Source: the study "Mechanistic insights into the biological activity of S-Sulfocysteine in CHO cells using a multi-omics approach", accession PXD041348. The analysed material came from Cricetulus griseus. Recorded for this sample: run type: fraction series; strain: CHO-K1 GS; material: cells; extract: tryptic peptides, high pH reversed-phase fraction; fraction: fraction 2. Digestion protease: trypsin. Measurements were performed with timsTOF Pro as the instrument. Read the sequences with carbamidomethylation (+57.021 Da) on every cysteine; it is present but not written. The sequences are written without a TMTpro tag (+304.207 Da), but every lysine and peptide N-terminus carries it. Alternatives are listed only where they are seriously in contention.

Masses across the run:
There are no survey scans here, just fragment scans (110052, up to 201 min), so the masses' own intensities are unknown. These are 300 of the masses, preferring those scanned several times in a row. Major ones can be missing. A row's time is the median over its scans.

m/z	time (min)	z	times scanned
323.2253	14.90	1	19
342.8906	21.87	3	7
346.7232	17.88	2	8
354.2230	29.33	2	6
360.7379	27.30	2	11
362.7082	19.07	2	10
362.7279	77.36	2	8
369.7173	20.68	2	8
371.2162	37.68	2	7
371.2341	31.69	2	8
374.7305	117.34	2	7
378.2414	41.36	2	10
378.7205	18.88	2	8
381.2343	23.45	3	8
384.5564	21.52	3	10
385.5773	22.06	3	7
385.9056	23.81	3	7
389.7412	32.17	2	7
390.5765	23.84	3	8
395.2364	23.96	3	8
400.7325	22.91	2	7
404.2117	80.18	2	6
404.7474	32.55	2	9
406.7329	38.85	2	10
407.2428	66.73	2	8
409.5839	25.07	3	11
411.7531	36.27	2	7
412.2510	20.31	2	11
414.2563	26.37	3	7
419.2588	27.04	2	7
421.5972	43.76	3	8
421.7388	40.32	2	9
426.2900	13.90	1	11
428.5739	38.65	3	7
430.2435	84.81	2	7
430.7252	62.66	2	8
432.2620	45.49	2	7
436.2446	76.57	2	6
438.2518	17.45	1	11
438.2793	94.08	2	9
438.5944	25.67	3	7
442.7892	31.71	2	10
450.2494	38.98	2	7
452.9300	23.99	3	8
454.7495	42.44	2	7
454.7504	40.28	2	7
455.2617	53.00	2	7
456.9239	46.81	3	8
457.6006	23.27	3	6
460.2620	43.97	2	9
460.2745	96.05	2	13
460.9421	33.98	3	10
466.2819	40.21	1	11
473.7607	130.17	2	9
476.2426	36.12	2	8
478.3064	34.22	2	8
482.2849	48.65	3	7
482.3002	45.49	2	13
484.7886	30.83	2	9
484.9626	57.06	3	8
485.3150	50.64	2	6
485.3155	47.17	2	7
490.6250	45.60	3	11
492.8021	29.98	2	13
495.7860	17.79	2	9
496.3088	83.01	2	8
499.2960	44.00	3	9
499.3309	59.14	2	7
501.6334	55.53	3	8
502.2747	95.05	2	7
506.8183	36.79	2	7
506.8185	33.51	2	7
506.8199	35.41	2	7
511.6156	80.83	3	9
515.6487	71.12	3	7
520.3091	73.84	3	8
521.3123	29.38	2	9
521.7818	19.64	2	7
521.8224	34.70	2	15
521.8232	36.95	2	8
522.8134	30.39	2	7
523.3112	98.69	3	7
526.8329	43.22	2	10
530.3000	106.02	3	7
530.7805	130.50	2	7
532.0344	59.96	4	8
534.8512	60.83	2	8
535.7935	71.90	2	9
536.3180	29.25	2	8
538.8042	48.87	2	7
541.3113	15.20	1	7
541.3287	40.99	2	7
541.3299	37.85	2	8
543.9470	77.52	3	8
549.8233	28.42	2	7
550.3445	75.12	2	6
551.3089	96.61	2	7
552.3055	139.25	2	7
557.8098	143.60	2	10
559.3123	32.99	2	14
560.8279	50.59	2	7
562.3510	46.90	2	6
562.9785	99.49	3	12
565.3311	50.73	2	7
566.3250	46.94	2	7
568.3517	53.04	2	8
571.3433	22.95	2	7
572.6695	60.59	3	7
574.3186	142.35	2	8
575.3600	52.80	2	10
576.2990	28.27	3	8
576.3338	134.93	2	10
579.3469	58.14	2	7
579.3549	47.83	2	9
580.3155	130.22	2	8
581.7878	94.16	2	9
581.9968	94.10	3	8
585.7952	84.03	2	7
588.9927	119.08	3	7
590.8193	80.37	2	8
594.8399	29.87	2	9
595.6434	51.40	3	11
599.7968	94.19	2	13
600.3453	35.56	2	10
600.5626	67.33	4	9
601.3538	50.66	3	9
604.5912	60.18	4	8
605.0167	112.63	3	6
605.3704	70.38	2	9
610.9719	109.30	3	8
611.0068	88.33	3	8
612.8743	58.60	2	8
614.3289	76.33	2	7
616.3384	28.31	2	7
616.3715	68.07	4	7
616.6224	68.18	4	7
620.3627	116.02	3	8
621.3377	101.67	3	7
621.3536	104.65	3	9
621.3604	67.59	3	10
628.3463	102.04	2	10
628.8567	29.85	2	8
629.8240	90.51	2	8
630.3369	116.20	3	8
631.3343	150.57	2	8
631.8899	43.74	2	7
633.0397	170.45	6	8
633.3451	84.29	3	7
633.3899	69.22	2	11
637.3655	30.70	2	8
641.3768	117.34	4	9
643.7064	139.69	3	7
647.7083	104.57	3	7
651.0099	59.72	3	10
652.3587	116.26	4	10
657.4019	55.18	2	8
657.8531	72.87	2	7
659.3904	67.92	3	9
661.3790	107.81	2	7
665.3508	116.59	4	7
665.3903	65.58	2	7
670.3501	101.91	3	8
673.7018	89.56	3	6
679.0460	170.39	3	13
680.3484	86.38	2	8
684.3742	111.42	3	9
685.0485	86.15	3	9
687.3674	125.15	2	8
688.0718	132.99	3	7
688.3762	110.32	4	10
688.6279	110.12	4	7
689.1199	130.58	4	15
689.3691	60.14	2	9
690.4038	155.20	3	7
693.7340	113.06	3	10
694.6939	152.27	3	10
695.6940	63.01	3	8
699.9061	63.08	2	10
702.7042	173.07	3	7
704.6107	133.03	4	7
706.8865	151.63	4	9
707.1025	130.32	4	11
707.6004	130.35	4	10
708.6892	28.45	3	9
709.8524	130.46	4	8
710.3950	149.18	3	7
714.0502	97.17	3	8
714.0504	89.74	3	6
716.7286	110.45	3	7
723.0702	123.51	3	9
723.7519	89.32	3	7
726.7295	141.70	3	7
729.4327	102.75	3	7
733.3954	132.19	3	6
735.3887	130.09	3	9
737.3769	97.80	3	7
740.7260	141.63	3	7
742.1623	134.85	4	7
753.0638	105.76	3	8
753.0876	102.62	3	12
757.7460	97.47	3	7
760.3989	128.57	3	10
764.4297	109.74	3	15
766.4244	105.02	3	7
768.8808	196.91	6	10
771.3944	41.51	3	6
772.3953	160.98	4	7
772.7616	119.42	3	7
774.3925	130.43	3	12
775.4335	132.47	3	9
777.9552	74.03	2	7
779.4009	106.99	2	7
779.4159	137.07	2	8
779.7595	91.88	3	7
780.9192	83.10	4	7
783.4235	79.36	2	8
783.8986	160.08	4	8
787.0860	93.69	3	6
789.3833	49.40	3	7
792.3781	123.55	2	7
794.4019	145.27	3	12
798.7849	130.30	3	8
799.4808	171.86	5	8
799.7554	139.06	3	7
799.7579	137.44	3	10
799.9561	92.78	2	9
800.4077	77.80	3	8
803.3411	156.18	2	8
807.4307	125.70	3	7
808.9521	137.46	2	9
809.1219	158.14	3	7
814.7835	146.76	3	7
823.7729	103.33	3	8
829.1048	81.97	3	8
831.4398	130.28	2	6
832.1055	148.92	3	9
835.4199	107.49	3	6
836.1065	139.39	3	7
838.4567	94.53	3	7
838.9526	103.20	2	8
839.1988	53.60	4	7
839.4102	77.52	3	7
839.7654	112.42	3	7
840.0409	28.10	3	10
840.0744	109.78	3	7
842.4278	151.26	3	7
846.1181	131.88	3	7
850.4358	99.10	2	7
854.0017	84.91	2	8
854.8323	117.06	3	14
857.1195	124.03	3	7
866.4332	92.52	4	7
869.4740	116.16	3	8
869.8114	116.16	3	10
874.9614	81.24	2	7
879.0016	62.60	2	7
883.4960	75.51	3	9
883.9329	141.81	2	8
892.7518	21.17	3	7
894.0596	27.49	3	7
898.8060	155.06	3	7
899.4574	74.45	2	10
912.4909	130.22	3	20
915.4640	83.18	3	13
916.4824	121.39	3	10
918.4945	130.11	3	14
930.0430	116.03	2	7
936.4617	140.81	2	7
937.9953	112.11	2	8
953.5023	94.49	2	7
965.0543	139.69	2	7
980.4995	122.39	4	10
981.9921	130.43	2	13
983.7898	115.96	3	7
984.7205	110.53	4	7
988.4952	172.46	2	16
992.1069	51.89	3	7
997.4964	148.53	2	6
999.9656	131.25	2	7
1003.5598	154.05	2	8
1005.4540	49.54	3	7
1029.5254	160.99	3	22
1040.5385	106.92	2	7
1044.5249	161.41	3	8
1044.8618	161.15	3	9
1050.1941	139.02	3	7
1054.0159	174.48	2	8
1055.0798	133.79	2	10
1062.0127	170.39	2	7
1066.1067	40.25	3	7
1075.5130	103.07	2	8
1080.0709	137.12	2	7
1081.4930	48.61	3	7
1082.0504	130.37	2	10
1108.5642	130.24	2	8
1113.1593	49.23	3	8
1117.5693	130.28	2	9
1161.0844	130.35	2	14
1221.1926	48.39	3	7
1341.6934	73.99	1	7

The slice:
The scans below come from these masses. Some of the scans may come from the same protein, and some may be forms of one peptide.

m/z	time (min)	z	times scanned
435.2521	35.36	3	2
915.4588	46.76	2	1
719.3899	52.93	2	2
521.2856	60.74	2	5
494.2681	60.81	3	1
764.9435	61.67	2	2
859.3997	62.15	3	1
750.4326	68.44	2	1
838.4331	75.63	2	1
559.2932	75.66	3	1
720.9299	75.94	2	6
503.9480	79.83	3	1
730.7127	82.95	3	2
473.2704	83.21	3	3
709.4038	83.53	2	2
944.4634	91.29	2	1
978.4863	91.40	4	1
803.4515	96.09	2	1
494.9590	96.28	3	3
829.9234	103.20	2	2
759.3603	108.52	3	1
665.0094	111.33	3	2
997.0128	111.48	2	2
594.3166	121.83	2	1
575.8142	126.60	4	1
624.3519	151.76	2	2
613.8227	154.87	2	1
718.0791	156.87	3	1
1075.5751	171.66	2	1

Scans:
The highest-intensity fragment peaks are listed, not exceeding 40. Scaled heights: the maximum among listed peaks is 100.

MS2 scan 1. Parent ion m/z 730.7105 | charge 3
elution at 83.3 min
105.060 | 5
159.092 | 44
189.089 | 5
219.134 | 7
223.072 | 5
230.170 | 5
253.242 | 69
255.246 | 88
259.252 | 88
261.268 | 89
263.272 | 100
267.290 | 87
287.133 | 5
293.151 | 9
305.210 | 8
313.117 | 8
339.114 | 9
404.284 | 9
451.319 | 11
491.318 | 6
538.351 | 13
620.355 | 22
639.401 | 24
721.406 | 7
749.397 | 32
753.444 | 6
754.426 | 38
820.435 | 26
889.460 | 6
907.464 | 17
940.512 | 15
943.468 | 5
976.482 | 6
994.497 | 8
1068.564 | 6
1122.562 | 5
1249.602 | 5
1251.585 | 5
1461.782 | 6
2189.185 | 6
Ion assignments:
159.092 Imm-W
404.284 b1
451.319 y1
491.318 b2
538.351 y2
620.355 b3
639.401 y3
721.406 a4
749.397 b4
754.426 y4
820.435 b5
889.460 b6-H2O
907.464 b6
940.512 y5
976.482 b7-H2O
994.497 b7
1068.564 y6
1122.562 b8
Sequence: VSEEASSQQWDTSK
Match probability: 99%
Protein: Spectrin beta chain (Sptbn1, A0A8C2QCP7)

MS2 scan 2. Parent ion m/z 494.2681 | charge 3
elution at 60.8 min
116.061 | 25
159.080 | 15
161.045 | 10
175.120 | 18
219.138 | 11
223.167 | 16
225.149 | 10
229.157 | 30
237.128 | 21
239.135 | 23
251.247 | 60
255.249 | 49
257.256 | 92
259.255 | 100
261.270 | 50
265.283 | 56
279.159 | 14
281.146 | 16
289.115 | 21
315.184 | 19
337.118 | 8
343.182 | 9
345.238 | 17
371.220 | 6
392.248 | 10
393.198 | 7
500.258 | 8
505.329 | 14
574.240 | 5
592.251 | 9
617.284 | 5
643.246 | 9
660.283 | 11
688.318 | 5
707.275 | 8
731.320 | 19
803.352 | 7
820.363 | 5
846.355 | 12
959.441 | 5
Ion assignments:
175.120 y1
371.220 y3-NH3
392.248 b1
500.258 y4-NH3
505.329 b2
660.283 y5-NH3
731.320 y6-NH3
846.355 y7-NH3
959.441 y8-NH3
Sequence: SLLDACEGRR
Match probability: 90%
Protein: Spectrin beta chain (Sptbn1, A0A8C2QCP7)

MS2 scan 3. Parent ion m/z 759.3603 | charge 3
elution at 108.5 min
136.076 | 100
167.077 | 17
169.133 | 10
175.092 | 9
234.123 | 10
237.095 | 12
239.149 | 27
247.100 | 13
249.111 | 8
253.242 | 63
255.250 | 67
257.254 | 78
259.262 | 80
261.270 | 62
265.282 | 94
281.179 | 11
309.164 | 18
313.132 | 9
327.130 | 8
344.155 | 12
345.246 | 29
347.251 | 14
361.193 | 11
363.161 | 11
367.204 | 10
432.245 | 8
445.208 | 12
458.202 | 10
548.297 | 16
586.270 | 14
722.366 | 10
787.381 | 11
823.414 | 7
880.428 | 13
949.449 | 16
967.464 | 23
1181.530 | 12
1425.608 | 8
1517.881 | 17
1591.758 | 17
Ion assignments:
136.076 Imm-Y
247.100 y2
327.130 y3-NH3
344.155 y3
458.202 y4
548.297 b2
722.366 b4
823.414 b5
880.428 b6
949.449 b7-H2O
967.464 b7
1591.758 b12
Sequence: QDSSTGSYSINFVQNPNN
Match probability: 99%
Protein: Tetratricopeptide repeat protein 1 (I79_008740, G3HDX2)

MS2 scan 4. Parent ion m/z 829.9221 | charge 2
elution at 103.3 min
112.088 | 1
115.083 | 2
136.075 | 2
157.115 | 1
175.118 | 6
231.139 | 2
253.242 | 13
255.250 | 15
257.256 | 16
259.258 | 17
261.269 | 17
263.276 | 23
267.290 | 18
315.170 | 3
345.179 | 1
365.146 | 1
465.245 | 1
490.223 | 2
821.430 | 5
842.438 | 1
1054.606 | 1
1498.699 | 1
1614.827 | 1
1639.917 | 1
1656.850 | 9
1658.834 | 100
Ion assignments:
112.088 Imm-R-NH3
136.075 Imm-Y
175.118 y1
465.245 b1
490.223 y4
842.438 b4
1054.606 b6
1658.834 prec
Sequence: CTYLVLDEADR
Match probability: 90%
Protein: RNA helicase (Ddx17, G3IJD1)

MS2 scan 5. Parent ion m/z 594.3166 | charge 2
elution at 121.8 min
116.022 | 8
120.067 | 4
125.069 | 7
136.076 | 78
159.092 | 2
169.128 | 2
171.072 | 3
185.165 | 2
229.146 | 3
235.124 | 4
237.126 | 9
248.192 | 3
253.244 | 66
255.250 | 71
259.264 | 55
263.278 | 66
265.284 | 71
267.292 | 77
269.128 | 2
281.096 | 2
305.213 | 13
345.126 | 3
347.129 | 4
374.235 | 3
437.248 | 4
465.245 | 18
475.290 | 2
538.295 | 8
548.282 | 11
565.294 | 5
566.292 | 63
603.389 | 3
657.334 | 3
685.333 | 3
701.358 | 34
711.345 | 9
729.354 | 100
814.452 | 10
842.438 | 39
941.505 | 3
Ion assignments:
136.076 Imm-Y
305.213 tag ion
437.248 a1
465.245 b1
538.295 a2
548.282 b2-H2O
566.292 b2
701.358 a3
711.345 b3-H2O
729.354 b3
842.438 b4
941.505 b5
Sequence: CTYLVLD
Match probability: 95%
Protein: RNA helicase (Ddx17, G3IJD1)

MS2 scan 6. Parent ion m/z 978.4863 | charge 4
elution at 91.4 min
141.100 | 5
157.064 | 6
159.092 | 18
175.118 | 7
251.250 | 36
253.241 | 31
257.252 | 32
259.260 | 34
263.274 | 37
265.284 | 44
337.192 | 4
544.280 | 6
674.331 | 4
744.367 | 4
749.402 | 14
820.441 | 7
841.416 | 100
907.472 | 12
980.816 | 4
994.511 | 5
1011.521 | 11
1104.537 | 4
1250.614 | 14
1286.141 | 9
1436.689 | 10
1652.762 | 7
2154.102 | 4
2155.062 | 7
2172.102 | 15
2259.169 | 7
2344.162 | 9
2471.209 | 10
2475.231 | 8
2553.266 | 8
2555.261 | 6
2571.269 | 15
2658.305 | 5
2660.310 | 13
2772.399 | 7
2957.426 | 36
Against scan 1, the neutral mass is about 1720.81 Da heavier. Recurring here: that scan's b4, b5, b6 and b7. Moved by the same mass: scan 1's y2 to 2259.169 (y19 here), y4 to 2475.231 (y21 here).
Ion assignments:
159.092 Imm-W
175.118 y1
544.280 y5
744.367 y7
749.402 b4
820.441 b5
841.416 y8
907.472 b6
994.511 b7
1011.521 y10
1104.537 b8-H2O
1250.614 b9
1286.141 b18++
1436.689 b10
1652.762 b12
2154.102 b14-H2O
2155.062 b14-NH3
2172.102 b14
2259.169 y19
2344.162 b16
2475.231 y21
2553.266 b18-H2O
2571.269 b18
2658.305 b19
2772.399 y23-NH3
2957.426 b22
Sequence: VSEEASSQQWDTSKGDQVSQNGLPAEQGSPR
Match probability: 99%
Protein: Spectrin beta chain (Sptbn1, A0A8C2QCP7)

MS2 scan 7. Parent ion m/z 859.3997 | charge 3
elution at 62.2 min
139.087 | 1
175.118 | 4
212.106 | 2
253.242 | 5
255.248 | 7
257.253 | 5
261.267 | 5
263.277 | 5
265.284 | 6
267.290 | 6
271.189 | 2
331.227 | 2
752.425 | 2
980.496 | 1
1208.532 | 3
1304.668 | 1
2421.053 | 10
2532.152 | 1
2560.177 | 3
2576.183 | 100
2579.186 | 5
Ion assignments:
175.118 y1
752.425 b5
980.496 b7
1304.668 b10
2576.183 prec
Sequence: TTSSANNPNLMYQDECDRR
Match probability: 60%
Protein: RNA helicase (Ddx17, G3IJD1), if the peptide is right

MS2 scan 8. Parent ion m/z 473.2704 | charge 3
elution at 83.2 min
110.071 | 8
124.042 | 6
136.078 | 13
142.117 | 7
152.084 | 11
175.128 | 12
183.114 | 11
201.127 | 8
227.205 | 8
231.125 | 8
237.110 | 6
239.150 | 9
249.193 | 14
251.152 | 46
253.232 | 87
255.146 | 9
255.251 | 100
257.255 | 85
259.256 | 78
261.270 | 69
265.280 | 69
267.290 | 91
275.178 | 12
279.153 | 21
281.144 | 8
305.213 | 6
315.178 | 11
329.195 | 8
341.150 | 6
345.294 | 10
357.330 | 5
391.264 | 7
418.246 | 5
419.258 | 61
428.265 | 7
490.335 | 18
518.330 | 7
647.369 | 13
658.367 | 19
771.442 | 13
Ion assignments:
255.146 y2-NH3
279.153 y5++
329.195 y3
391.264 a1
419.258 b1
428.265 y4
490.335 a2
518.330 b2
647.369 b3
658.367 y6
771.442 y7
Sequence: NVELTEVGPR
Match probability: 99%
Protein: IMP4, U3 small nucleolar ribonucleoprotein (Imp4, G3HXD9)

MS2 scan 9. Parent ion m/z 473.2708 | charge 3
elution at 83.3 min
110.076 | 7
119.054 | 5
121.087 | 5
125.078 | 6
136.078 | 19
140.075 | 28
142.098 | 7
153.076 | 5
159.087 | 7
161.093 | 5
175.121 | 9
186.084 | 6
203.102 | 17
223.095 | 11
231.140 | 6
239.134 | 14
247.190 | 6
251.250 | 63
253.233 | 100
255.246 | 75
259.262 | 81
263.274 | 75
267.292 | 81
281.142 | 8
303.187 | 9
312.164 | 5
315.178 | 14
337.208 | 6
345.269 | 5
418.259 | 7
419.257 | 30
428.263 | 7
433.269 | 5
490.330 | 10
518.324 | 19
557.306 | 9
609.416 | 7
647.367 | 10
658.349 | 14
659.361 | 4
The same precursor as scan 8 and at about the same time. The peaks in common include scan 8's b1, b2, b3 and y4.
Ion assignments:
175.121 y1
312.164 y3-NH3
419.257 b1
428.263 y4
490.330 a2
518.324 b2
557.306 y5
647.367 b3
658.349 y6
Sequence: NVELTEVGPR
Match probability: 90%
Protein: IMP4, U3 small nucleolar ribonucleoprotein (Imp4, G3HXD9)

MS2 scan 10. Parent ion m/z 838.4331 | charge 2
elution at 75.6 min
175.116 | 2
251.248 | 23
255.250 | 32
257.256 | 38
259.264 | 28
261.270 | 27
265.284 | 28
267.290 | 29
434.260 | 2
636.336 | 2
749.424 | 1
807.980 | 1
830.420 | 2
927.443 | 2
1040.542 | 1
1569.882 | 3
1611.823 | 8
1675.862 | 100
Ion assignments:
434.260 b1
636.336 b3
749.424 b4
1040.542 y6
1675.862 prec
Sequence: EMAINDCSK
Match probability: 90%
Protein: Tetratricopeptide repeat protein 1 (I79_008740, G3HDX2)

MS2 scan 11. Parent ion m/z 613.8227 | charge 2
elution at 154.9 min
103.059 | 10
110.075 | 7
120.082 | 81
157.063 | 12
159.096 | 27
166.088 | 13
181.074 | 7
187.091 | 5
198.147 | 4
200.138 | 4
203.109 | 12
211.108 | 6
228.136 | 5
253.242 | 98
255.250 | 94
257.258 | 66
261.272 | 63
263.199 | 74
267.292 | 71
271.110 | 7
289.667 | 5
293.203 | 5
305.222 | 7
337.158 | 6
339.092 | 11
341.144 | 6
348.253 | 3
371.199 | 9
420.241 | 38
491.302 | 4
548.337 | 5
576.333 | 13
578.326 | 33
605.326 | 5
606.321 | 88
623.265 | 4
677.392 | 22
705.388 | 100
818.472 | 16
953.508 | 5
Ion assignments:
120.082 Imm-F
166.088 y1
420.241 b1
578.326 a2
606.321 b2
677.392 a3
705.388 b3
818.472 b4
Sequence: DWVLNEF
Match probability: 95%
Protein: RNA helicase (Ddx17, G3IJD1)

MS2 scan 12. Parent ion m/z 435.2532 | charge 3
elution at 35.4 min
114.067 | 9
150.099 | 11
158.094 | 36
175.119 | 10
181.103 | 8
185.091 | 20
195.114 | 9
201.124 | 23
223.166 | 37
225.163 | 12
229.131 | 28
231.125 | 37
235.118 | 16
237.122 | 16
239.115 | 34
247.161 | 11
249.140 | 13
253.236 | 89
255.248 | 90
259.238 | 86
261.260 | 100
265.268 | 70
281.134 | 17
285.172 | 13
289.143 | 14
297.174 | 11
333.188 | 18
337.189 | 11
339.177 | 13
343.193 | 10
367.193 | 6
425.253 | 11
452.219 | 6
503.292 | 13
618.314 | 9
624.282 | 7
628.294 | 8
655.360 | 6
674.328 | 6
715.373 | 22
Ion assignments:
158.094 y1-NH3
175.119 y1
229.131 y2-NH3
333.188 y3
503.292 y5
618.314 y6
715.373 y7
Sequence: QRPDLGSAR
Match probability: 90%
Protein: DNA replication licensing factor MCM4 (H671_4g12056, A0A061I3T5)

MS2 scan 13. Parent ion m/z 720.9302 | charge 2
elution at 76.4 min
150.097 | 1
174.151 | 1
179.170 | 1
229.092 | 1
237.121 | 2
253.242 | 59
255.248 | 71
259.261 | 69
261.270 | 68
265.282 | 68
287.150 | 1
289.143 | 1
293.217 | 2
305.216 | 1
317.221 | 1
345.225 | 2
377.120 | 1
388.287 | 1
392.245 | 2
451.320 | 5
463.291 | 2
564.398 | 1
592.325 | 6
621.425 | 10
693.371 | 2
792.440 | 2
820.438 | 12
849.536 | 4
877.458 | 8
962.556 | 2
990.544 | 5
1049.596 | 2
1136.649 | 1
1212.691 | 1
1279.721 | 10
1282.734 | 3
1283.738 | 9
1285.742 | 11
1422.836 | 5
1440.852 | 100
Ion assignments:
305.216 tag ion
392.245 b1
451.320 y1
564.398 y2
592.325 b3
621.425 y3
792.440 a5
820.438 b5
849.536 y5
877.458 b6
990.544 b7
1440.852 prec
Sequence: SAEEVGIK
Match probability: 90%
Protein: Replication protein A subunit (Rpa1, A0A8C2LNG9)

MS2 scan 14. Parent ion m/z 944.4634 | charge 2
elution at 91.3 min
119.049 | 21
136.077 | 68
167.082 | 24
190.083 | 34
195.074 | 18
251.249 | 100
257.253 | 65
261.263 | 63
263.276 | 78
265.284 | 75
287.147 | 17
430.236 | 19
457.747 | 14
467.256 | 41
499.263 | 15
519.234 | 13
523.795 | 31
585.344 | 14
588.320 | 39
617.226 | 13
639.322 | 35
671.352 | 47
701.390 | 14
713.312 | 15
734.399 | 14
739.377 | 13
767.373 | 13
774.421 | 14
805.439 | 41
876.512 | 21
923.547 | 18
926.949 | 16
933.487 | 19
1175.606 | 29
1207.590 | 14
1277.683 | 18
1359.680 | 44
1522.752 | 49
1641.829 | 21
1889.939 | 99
Ion assignments:
136.077 Imm-Y
190.083 y2
713.312 y7
734.399 b5
805.439 b6
933.487 b8
1175.606 b10
1522.752 b13-H2O
1641.829 b14
Sequence: TSGPSAAGLETTYTGGN
Match probability: 85%
Protein: Protein dopey-1 isoform X1 (Dop1a, A0A9J7FS37)

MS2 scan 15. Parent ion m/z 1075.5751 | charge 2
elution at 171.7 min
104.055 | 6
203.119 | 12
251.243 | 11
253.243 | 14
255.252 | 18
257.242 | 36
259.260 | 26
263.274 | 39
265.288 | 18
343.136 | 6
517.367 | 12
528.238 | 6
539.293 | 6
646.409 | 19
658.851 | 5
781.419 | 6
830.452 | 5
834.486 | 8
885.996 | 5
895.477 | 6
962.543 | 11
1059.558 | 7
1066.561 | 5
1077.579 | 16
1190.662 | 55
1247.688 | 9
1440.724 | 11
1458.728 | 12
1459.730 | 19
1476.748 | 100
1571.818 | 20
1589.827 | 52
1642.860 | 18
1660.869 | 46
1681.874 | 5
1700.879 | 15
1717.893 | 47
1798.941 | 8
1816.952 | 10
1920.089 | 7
Ion assignments:
104.055 Imm-M
517.367 b2
646.409 b3
834.486 b5
962.543 b6
1059.558 b7-H2O
1066.561 prec-H2O++
1077.579 b7
1190.662 b8
1247.688 b9
1458.728 b11-H2O
1459.730 b11-NH3
1476.748 b11
1571.818 b12-H2O
1589.827 b12
1642.860 b13-H2O
1660.869 b13
1700.879 b14-NH3
1717.893 b14
1798.941 b15-H2O
1816.952 b15
Sequence: VIESTQDLGNDLAGVMAL
Match probability: 99%
Protein: Spectrin beta chain (Sptbn1, A0A8C2QCP7)

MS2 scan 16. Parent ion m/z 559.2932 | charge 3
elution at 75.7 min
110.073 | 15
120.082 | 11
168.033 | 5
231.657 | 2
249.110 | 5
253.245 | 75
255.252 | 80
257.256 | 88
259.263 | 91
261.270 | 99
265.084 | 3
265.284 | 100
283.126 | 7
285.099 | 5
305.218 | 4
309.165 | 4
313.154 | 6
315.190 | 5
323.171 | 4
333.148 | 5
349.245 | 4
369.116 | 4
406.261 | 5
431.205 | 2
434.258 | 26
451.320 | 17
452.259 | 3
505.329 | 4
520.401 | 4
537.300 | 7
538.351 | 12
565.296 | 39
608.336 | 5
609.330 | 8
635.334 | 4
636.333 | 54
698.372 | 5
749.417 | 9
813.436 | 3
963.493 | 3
The same neutral mass as scan 10, at another charge and at about the same time. The peaks in common include that scan's b1, b3 and b4.
Ion assignments:
406.261 a1
434.258 b1
451.320 y1
537.300 a2
538.351 y2
565.296 b2
608.336 a3
636.333 b3
749.417 b4
Sequence: EMAINDCSK
Match probability: 99%
Protein: Tetratricopeptide repeat protein 1 (I79_008740, G3HDX2)

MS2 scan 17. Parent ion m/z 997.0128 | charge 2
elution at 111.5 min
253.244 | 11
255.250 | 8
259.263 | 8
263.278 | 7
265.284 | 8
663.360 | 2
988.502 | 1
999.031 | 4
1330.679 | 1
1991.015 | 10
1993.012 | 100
Ion assignments:
663.360 b3
988.502 prec-NH3++
1330.679 y12
1993.012 prec
Sequence: TQEPPAAQMEGFLNR
Match probability: 60%
Protein: Spectrin beta chain (Sptbn1, A0A8C2QCP7), if the peptide is right

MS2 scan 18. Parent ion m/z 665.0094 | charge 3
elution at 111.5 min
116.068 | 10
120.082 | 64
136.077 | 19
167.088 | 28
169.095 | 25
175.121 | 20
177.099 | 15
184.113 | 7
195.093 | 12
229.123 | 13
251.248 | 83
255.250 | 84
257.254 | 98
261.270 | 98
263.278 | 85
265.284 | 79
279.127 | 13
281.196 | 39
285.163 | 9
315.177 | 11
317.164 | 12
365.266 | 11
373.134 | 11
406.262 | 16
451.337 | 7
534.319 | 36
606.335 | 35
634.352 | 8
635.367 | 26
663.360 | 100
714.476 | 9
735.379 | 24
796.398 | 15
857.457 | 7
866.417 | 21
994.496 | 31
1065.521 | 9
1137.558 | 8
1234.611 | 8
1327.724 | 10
Ion assignments:
120.082 Imm-F
175.121 y1
406.262 b1
534.319 b2
606.335 y5
635.367 a3
663.360 b3
735.379 y6
857.457 b5
866.417 y7
994.496 y8
1065.521 y9
Sequence: TQEPPAAQMEGFLNR
Match probability: 99%
Protein: Spectrin beta chain (Sptbn1, A0A8C2QCP7)

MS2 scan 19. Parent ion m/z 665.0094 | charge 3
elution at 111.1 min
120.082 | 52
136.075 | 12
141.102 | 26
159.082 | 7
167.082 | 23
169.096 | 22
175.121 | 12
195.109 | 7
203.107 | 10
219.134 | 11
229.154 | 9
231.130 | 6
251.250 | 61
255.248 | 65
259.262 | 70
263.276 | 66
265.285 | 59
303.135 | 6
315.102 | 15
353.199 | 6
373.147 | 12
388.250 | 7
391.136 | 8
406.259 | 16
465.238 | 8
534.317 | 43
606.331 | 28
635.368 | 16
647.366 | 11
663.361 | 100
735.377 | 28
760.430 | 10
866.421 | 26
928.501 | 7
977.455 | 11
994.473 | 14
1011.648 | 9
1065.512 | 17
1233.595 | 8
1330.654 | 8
Same precursor as scan 18 and at about the same time. Recurring here: scan 18's b1, b2, b3, y1, y5, y6, y7 and y9.
Ion assignments:
120.082 Imm-F
141.102 internal PA-CO
169.096 internal PA
175.121 y1
406.259 b1
534.317 b2
606.331 y5
635.368 a3
663.361 b3
735.377 y6
760.430 b4
866.421 y7
928.501 b6
977.455 y8-NH3
994.473 y8
1065.512 y9
1233.595 y11
1330.654 y12
Sequence: TQEPPAAQMEGFLNR
Match probability: 99%
Protein: Spectrin beta chain (Sptbn1, A0A8C2QCP7)

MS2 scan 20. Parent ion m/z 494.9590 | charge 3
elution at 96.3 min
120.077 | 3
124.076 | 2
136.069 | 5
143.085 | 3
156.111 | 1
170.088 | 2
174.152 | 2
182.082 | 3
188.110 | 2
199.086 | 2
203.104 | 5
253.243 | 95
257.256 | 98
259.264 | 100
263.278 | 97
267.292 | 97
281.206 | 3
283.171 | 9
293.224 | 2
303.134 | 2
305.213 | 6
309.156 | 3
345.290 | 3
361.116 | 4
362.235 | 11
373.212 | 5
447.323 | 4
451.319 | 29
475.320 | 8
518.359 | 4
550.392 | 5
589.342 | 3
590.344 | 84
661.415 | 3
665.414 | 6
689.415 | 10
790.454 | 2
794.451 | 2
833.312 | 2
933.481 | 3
Ion assignments:
305.213 tag ion
362.235 b1
447.323 a2
451.319 y1
475.320 b2
550.392 y2
590.344 b3
661.415 a4
665.414 y3
689.415 b4
794.451 y4
933.481 b6
Sequence: GLDVEDVK
Match probability: 99%
Protein: RNA helicase (Ddx17, G3IJD1)

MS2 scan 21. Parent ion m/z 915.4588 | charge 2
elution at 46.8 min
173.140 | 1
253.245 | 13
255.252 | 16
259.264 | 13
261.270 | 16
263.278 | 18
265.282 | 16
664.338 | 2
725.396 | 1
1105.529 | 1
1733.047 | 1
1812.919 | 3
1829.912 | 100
Ion assignments:
664.338 b3
725.396 y3
1105.529 b7
1829.912 prec
Sequence: QACPTQDCNK
Match probability: 60%
Protein: Replication protein A subunit (Rpa1, A0A8C2LNG9), if the peptide is right

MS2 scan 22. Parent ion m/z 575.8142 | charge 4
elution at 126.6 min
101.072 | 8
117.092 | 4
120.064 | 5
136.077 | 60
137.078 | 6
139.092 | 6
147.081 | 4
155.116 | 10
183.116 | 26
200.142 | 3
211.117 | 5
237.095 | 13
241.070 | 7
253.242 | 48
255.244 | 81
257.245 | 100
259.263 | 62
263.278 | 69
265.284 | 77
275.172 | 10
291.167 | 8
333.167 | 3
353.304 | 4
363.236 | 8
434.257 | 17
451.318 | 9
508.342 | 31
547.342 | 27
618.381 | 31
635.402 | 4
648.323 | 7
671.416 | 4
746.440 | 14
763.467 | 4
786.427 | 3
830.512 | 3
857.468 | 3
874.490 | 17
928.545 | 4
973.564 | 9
Ion assignments:
101.072 Imm-Q
136.077 Imm-Y
434.257 b1
451.318 y1
508.342 y2
547.342 b2
618.381 b3
671.416 y3
746.440 b4
786.427 y4
857.468 b5-NH3
874.490 b5
973.564 b6
Sequence: ELAQQVQQVADDYGK
Match probability: 99%
Protein: RNA helicase (Ddx17, G3IJD1)

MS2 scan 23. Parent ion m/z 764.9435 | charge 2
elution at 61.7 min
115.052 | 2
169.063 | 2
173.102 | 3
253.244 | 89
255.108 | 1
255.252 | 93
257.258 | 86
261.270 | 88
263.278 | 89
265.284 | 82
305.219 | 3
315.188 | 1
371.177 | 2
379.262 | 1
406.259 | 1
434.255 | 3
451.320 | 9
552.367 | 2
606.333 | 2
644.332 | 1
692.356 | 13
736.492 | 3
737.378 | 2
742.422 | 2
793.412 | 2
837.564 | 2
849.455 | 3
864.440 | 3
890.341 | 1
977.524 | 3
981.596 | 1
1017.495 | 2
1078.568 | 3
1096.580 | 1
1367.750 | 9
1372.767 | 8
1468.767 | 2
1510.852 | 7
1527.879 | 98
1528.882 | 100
Ion assignments:
451.320 y1
552.367 y2
692.356 b4
736.492 y4
793.412 b5
864.440 b6
977.524 b7
1078.568 b8
1528.882 prec
Sequence: GQSDTAITK
Match probability: 90%
Protein: DNA replication licensing factor MCM4 (H671_4g12056, A0A061I3T5)

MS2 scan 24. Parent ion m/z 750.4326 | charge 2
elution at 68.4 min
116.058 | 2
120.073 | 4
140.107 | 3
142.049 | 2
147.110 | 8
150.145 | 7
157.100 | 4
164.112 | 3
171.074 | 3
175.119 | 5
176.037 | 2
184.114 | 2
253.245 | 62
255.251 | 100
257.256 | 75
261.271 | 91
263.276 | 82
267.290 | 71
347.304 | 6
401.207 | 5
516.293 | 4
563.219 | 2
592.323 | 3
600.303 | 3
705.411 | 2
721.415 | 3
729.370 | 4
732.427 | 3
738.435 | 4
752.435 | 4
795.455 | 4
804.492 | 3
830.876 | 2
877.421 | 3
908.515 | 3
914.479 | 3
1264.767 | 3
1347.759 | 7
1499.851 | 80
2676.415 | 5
Ion assignments:
592.323 b3
705.411 b4
721.415 y4-NH3
738.435 y4
795.455 y5
1499.851 prec
Sequence: EASLGEASK
Match probability: 90%
Protein: Spectrin beta chain (Sptbn1, A0A8C2QCP7)

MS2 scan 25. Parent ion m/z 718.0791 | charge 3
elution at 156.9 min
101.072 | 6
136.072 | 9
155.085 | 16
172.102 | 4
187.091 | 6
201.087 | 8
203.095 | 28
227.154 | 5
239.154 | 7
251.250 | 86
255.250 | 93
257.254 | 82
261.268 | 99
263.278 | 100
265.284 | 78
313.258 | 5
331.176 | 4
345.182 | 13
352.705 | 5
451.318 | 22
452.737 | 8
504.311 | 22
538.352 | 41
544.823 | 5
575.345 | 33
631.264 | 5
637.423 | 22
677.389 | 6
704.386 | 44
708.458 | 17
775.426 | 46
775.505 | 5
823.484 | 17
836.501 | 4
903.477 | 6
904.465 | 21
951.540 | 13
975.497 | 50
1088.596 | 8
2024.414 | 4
Ion assignments:
101.072 Imm-Q
451.318 y1
504.311 b3
538.352 y2
575.345 b4
637.423 y3
704.386 b5
708.458 y4
775.426 b6
823.484 y5
904.465 b7
951.540 y6
975.497 b8
1088.596 b9
Sequence: GAAAEAEAILQDAVSK
Match probability: 99%
Protein: Huntingtin-interacting protein 1-related protein (Hip1r, A0A8C2MJ00)

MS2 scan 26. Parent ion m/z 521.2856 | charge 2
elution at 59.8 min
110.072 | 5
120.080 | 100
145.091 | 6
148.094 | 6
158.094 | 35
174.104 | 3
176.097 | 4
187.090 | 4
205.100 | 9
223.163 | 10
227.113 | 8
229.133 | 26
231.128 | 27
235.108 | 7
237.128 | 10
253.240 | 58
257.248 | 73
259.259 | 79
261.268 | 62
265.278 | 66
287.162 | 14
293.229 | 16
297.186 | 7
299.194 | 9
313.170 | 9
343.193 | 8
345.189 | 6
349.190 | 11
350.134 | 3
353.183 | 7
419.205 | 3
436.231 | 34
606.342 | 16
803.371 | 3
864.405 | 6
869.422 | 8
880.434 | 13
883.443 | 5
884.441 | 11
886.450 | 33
Ion assignments:
120.080 Imm-F
158.094 y1-NH3
350.134 internal SDF
419.205 y4-NH3
436.231 y4
606.342 b3
Sequence: VSDFGGR
Match probability: 60%
Protein: Replication protein A subunit (Rpa1, A0A8C2LNG9), if the peptide is right

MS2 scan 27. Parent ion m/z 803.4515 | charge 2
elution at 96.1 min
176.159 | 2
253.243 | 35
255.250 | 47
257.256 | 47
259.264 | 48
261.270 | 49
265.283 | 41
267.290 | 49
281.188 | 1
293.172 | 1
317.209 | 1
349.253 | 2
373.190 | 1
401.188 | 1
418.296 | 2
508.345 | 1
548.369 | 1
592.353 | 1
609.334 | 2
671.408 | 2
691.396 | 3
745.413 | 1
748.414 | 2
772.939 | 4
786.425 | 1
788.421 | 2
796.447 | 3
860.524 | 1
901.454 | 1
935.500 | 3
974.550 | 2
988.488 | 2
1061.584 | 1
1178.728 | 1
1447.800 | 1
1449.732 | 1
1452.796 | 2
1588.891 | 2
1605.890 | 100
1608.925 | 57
Ion assignments:
418.296 b1
508.345 y2
671.408 y3
786.425 y4
901.454 y5
935.500 b6
988.488 y6
1605.890 prec
Sequence: ILSSDDYGK
Match probability: 90%
Protein: Spectrin beta chain (Sptbn1, A0A8C2QCP7)

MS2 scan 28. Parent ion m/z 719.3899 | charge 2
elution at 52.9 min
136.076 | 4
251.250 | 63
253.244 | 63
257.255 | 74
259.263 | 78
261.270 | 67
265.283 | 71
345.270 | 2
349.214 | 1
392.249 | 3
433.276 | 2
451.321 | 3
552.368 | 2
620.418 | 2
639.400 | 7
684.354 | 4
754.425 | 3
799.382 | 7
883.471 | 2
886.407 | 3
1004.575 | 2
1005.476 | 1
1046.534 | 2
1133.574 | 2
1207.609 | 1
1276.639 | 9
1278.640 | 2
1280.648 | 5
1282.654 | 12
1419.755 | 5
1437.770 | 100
Ion assignments:
136.076 Imm-Y
392.249 b1
451.321 y1
552.368 y2
639.400 y3
684.354 b3
754.425 y4
799.382 b4
883.471 y5
886.407 b5
1046.534 y6
1437.770 prec
Sequence: SYEDSTK
Match probability: 90%
Protein: Replication protein A subunit (Rpa1, A0A8C2LNG9)

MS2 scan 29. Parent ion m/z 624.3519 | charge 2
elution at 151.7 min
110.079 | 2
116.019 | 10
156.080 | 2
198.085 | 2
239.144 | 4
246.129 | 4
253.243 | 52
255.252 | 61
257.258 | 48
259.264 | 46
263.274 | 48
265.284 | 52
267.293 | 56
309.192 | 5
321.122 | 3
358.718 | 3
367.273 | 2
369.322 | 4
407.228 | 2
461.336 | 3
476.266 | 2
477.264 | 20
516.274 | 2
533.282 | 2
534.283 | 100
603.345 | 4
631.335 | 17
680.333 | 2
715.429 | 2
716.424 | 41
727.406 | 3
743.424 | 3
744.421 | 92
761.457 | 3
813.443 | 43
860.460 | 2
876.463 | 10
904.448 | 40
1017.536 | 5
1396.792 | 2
Ion assignments:
477.264 b2
516.274 b3-H2O
534.283 b3
603.345 a4
631.335 b4
716.424 a5
744.421 b5
904.448 b6
1017.536 b7
Sequence: GDGPICLVL
Match probability: 99%
Protein: RNA helicase (Ddx17, G3IJD1)

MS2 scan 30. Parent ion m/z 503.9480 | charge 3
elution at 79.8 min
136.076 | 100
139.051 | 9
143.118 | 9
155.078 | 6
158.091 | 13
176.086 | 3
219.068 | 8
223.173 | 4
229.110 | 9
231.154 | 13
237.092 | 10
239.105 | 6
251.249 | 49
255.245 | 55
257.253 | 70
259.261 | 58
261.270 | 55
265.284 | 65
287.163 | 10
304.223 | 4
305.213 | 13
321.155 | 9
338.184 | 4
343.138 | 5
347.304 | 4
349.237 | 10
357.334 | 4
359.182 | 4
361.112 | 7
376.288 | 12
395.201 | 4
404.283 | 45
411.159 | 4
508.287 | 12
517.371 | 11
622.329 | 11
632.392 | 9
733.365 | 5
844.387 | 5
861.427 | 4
Ion assignments:
136.076 Imm-Y
158.091 y1-NH3
305.213 tag ion
321.155 y2-NH3
338.184 y2
376.288 a1
404.283 b1
508.287 y4
517.371 b2
622.329 y5
632.392 b3
733.365 y6-NH3
861.427 y7-NH3
Sequence: VIDQQNGLYR
Match probability: 99%
Protein: Replication protein A subunit (Rpa1, A0A8C2LNG9)

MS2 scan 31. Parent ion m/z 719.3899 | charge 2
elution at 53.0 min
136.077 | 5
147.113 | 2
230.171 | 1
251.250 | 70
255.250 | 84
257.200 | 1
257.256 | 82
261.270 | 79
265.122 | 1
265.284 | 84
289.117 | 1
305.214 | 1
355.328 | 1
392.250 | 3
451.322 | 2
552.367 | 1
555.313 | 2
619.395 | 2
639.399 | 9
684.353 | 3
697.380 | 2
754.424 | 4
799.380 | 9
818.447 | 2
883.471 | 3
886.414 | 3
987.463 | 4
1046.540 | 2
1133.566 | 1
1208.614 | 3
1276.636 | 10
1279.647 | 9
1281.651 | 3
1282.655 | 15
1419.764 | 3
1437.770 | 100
Same precursor as scan 28 and at about the same time. The peaks in common include that scan's b4, b5, y1, y2, y3, y4, y5 and y6.
Ion assignments:
136.077 Imm-Y
305.214 tag ion
392.250 b1
451.322 y1
552.367 y2
555.313 b2
639.399 y3
684.353 b3
754.424 y4
799.380 b4
883.471 y5
886.414 b5
987.463 b6
1046.540 y6
1437.770 prec
Sequence: SYEDSTK
Match probability: 90%
Protein: Replication protein A subunit (Rpa1, A0A8C2LNG9)

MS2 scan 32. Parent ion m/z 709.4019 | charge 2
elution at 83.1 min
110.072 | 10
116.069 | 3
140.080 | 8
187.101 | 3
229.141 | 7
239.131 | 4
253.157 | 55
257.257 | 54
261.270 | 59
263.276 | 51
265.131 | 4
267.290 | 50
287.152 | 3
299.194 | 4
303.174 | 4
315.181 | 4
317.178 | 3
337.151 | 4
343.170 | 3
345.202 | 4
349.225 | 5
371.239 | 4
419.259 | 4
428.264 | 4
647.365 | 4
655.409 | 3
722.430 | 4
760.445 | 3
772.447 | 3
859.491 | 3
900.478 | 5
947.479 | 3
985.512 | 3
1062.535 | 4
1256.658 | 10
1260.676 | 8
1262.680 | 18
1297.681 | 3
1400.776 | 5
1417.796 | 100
Same neutral mass as scan 8, in a different charge state and at about the same time. The peaks in common include scan 8's b1, b3 and y4.
Ion assignments:
419.259 b1
428.264 y4
647.365 b3
760.445 b4
900.478 y8
1417.796 prec
Sequence: NVELTEVGPR
Match probability: 90%
Protein: IMP4, U3 small nucleolar ribonucleoprotein (Imp4, G3HXD9)

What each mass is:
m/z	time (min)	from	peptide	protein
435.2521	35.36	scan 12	QRPDLGSAR	DNA replication licensing factor MCM4 (A0A061I3T5)
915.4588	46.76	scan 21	QACPTQDCNK (uncertain)	Rpa1, if the peptide is right
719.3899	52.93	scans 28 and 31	SYEDSTK	Rpa1
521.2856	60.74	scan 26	VSDFGGR (uncertain)	Rpa1, if the peptide is right
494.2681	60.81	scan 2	SLLDACEGRR	Sptbn1
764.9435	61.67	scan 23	GQSDTAITK	DNA replication licensing factor MCM4 (A0A061I3T5)
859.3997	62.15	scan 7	TTSSANNPNLMYQDECDRR (uncertain)	Ddx17, if the peptide is right
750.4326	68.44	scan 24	EASLGEASK	Sptbn1
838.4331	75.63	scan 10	EMAINDCSK	Tetratricopeptide repeat protein 1 (G3HDX2)
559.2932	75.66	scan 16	EMAINDCSK	Tetratricopeptide repeat protein 1 (G3HDX2)
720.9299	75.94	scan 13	SAEEVGIK	Rpa1
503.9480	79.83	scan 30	VIDQQNGLYR	Rpa1
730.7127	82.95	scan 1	VSEEASSQQWDTSK	Sptbn1
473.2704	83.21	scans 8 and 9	NVELTEVGPR	Imp4
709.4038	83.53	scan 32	NVELTEVGPR	Imp4
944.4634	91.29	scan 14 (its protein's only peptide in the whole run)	TSGPSAAGLETTYTGGN	Dop1a (rests on one peptide)
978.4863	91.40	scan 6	VSEEASSQQWDTSKGDQVSQNGLPAEQGSPR	Sptbn1
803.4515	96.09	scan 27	ILSSDDYGK	Sptbn1
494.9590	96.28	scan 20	GLDVEDVK	Ddx17
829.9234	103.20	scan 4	CTYLVLDEADR	Ddx17
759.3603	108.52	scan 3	QDSSTGSYSINFVQNPNN	Tetratricopeptide repeat protein 1 (G3HDX2)
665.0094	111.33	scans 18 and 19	TQEPPAAQMEGFLNR	Sptbn1
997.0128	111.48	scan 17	TQEPPAAQMEGFLNR (uncertain)	Sptbn1, if the peptide is right
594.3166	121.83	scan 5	CTYLVLD	Ddx17
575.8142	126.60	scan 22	ELAQQVQQVADDYGK	Ddx17
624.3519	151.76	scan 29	GDGPICLVL	Ddx17
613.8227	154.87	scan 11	DWVLNEF	Ddx17
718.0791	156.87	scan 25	GAAAEAEAILQDAVSK	Hip1r
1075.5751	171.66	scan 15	VIESTQDLGNDLAGVMAL	Sptbn1

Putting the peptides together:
- Scans 1, 2, 6, 15, 18, 19, 24 and 27: 7 peptides of Spectrin beta chain (Sptbn1, A0A8C2QCP7). These scans cover residues 660-668, 977-994, 1055-1063, 1895-1904, 2109-2139 and 2191-2205 of its 2363 residues. Scan 17 may belong here too.
- Scans 3, 10 and 16: 2 peptides of Tetratricopeptide repeat protein 1 (I79_008740, G3HDX2). These scans cover residues 266-274 and 373-390 of its 393 residues.
- Scans 4, 5, 11, 20, 22 and 29: 6 peptides of RNA helicase (Ddx17, G3IJD1). These scans cover residues 163-171, 176-190, 240-250, 379-385 and 402-409 of its 652 residues. Scan 7 may belong here too.
- Scans 12 and 23: 2 peptides of DNA replication licensing factor MCM4 (H671_4g12056, A0A061I3T5). These scans cover residues 113-121 and 857-865 of its 891 residues.
- Scans 13, 28, 30 and 31: 3 peptides of Replication protein A subunit (Rpa1, A0A8C2LNG9). These scans cover residues 104-111, 330-336 and 495-504 of its 619 residues. Scans 21 and 26 may belong here too.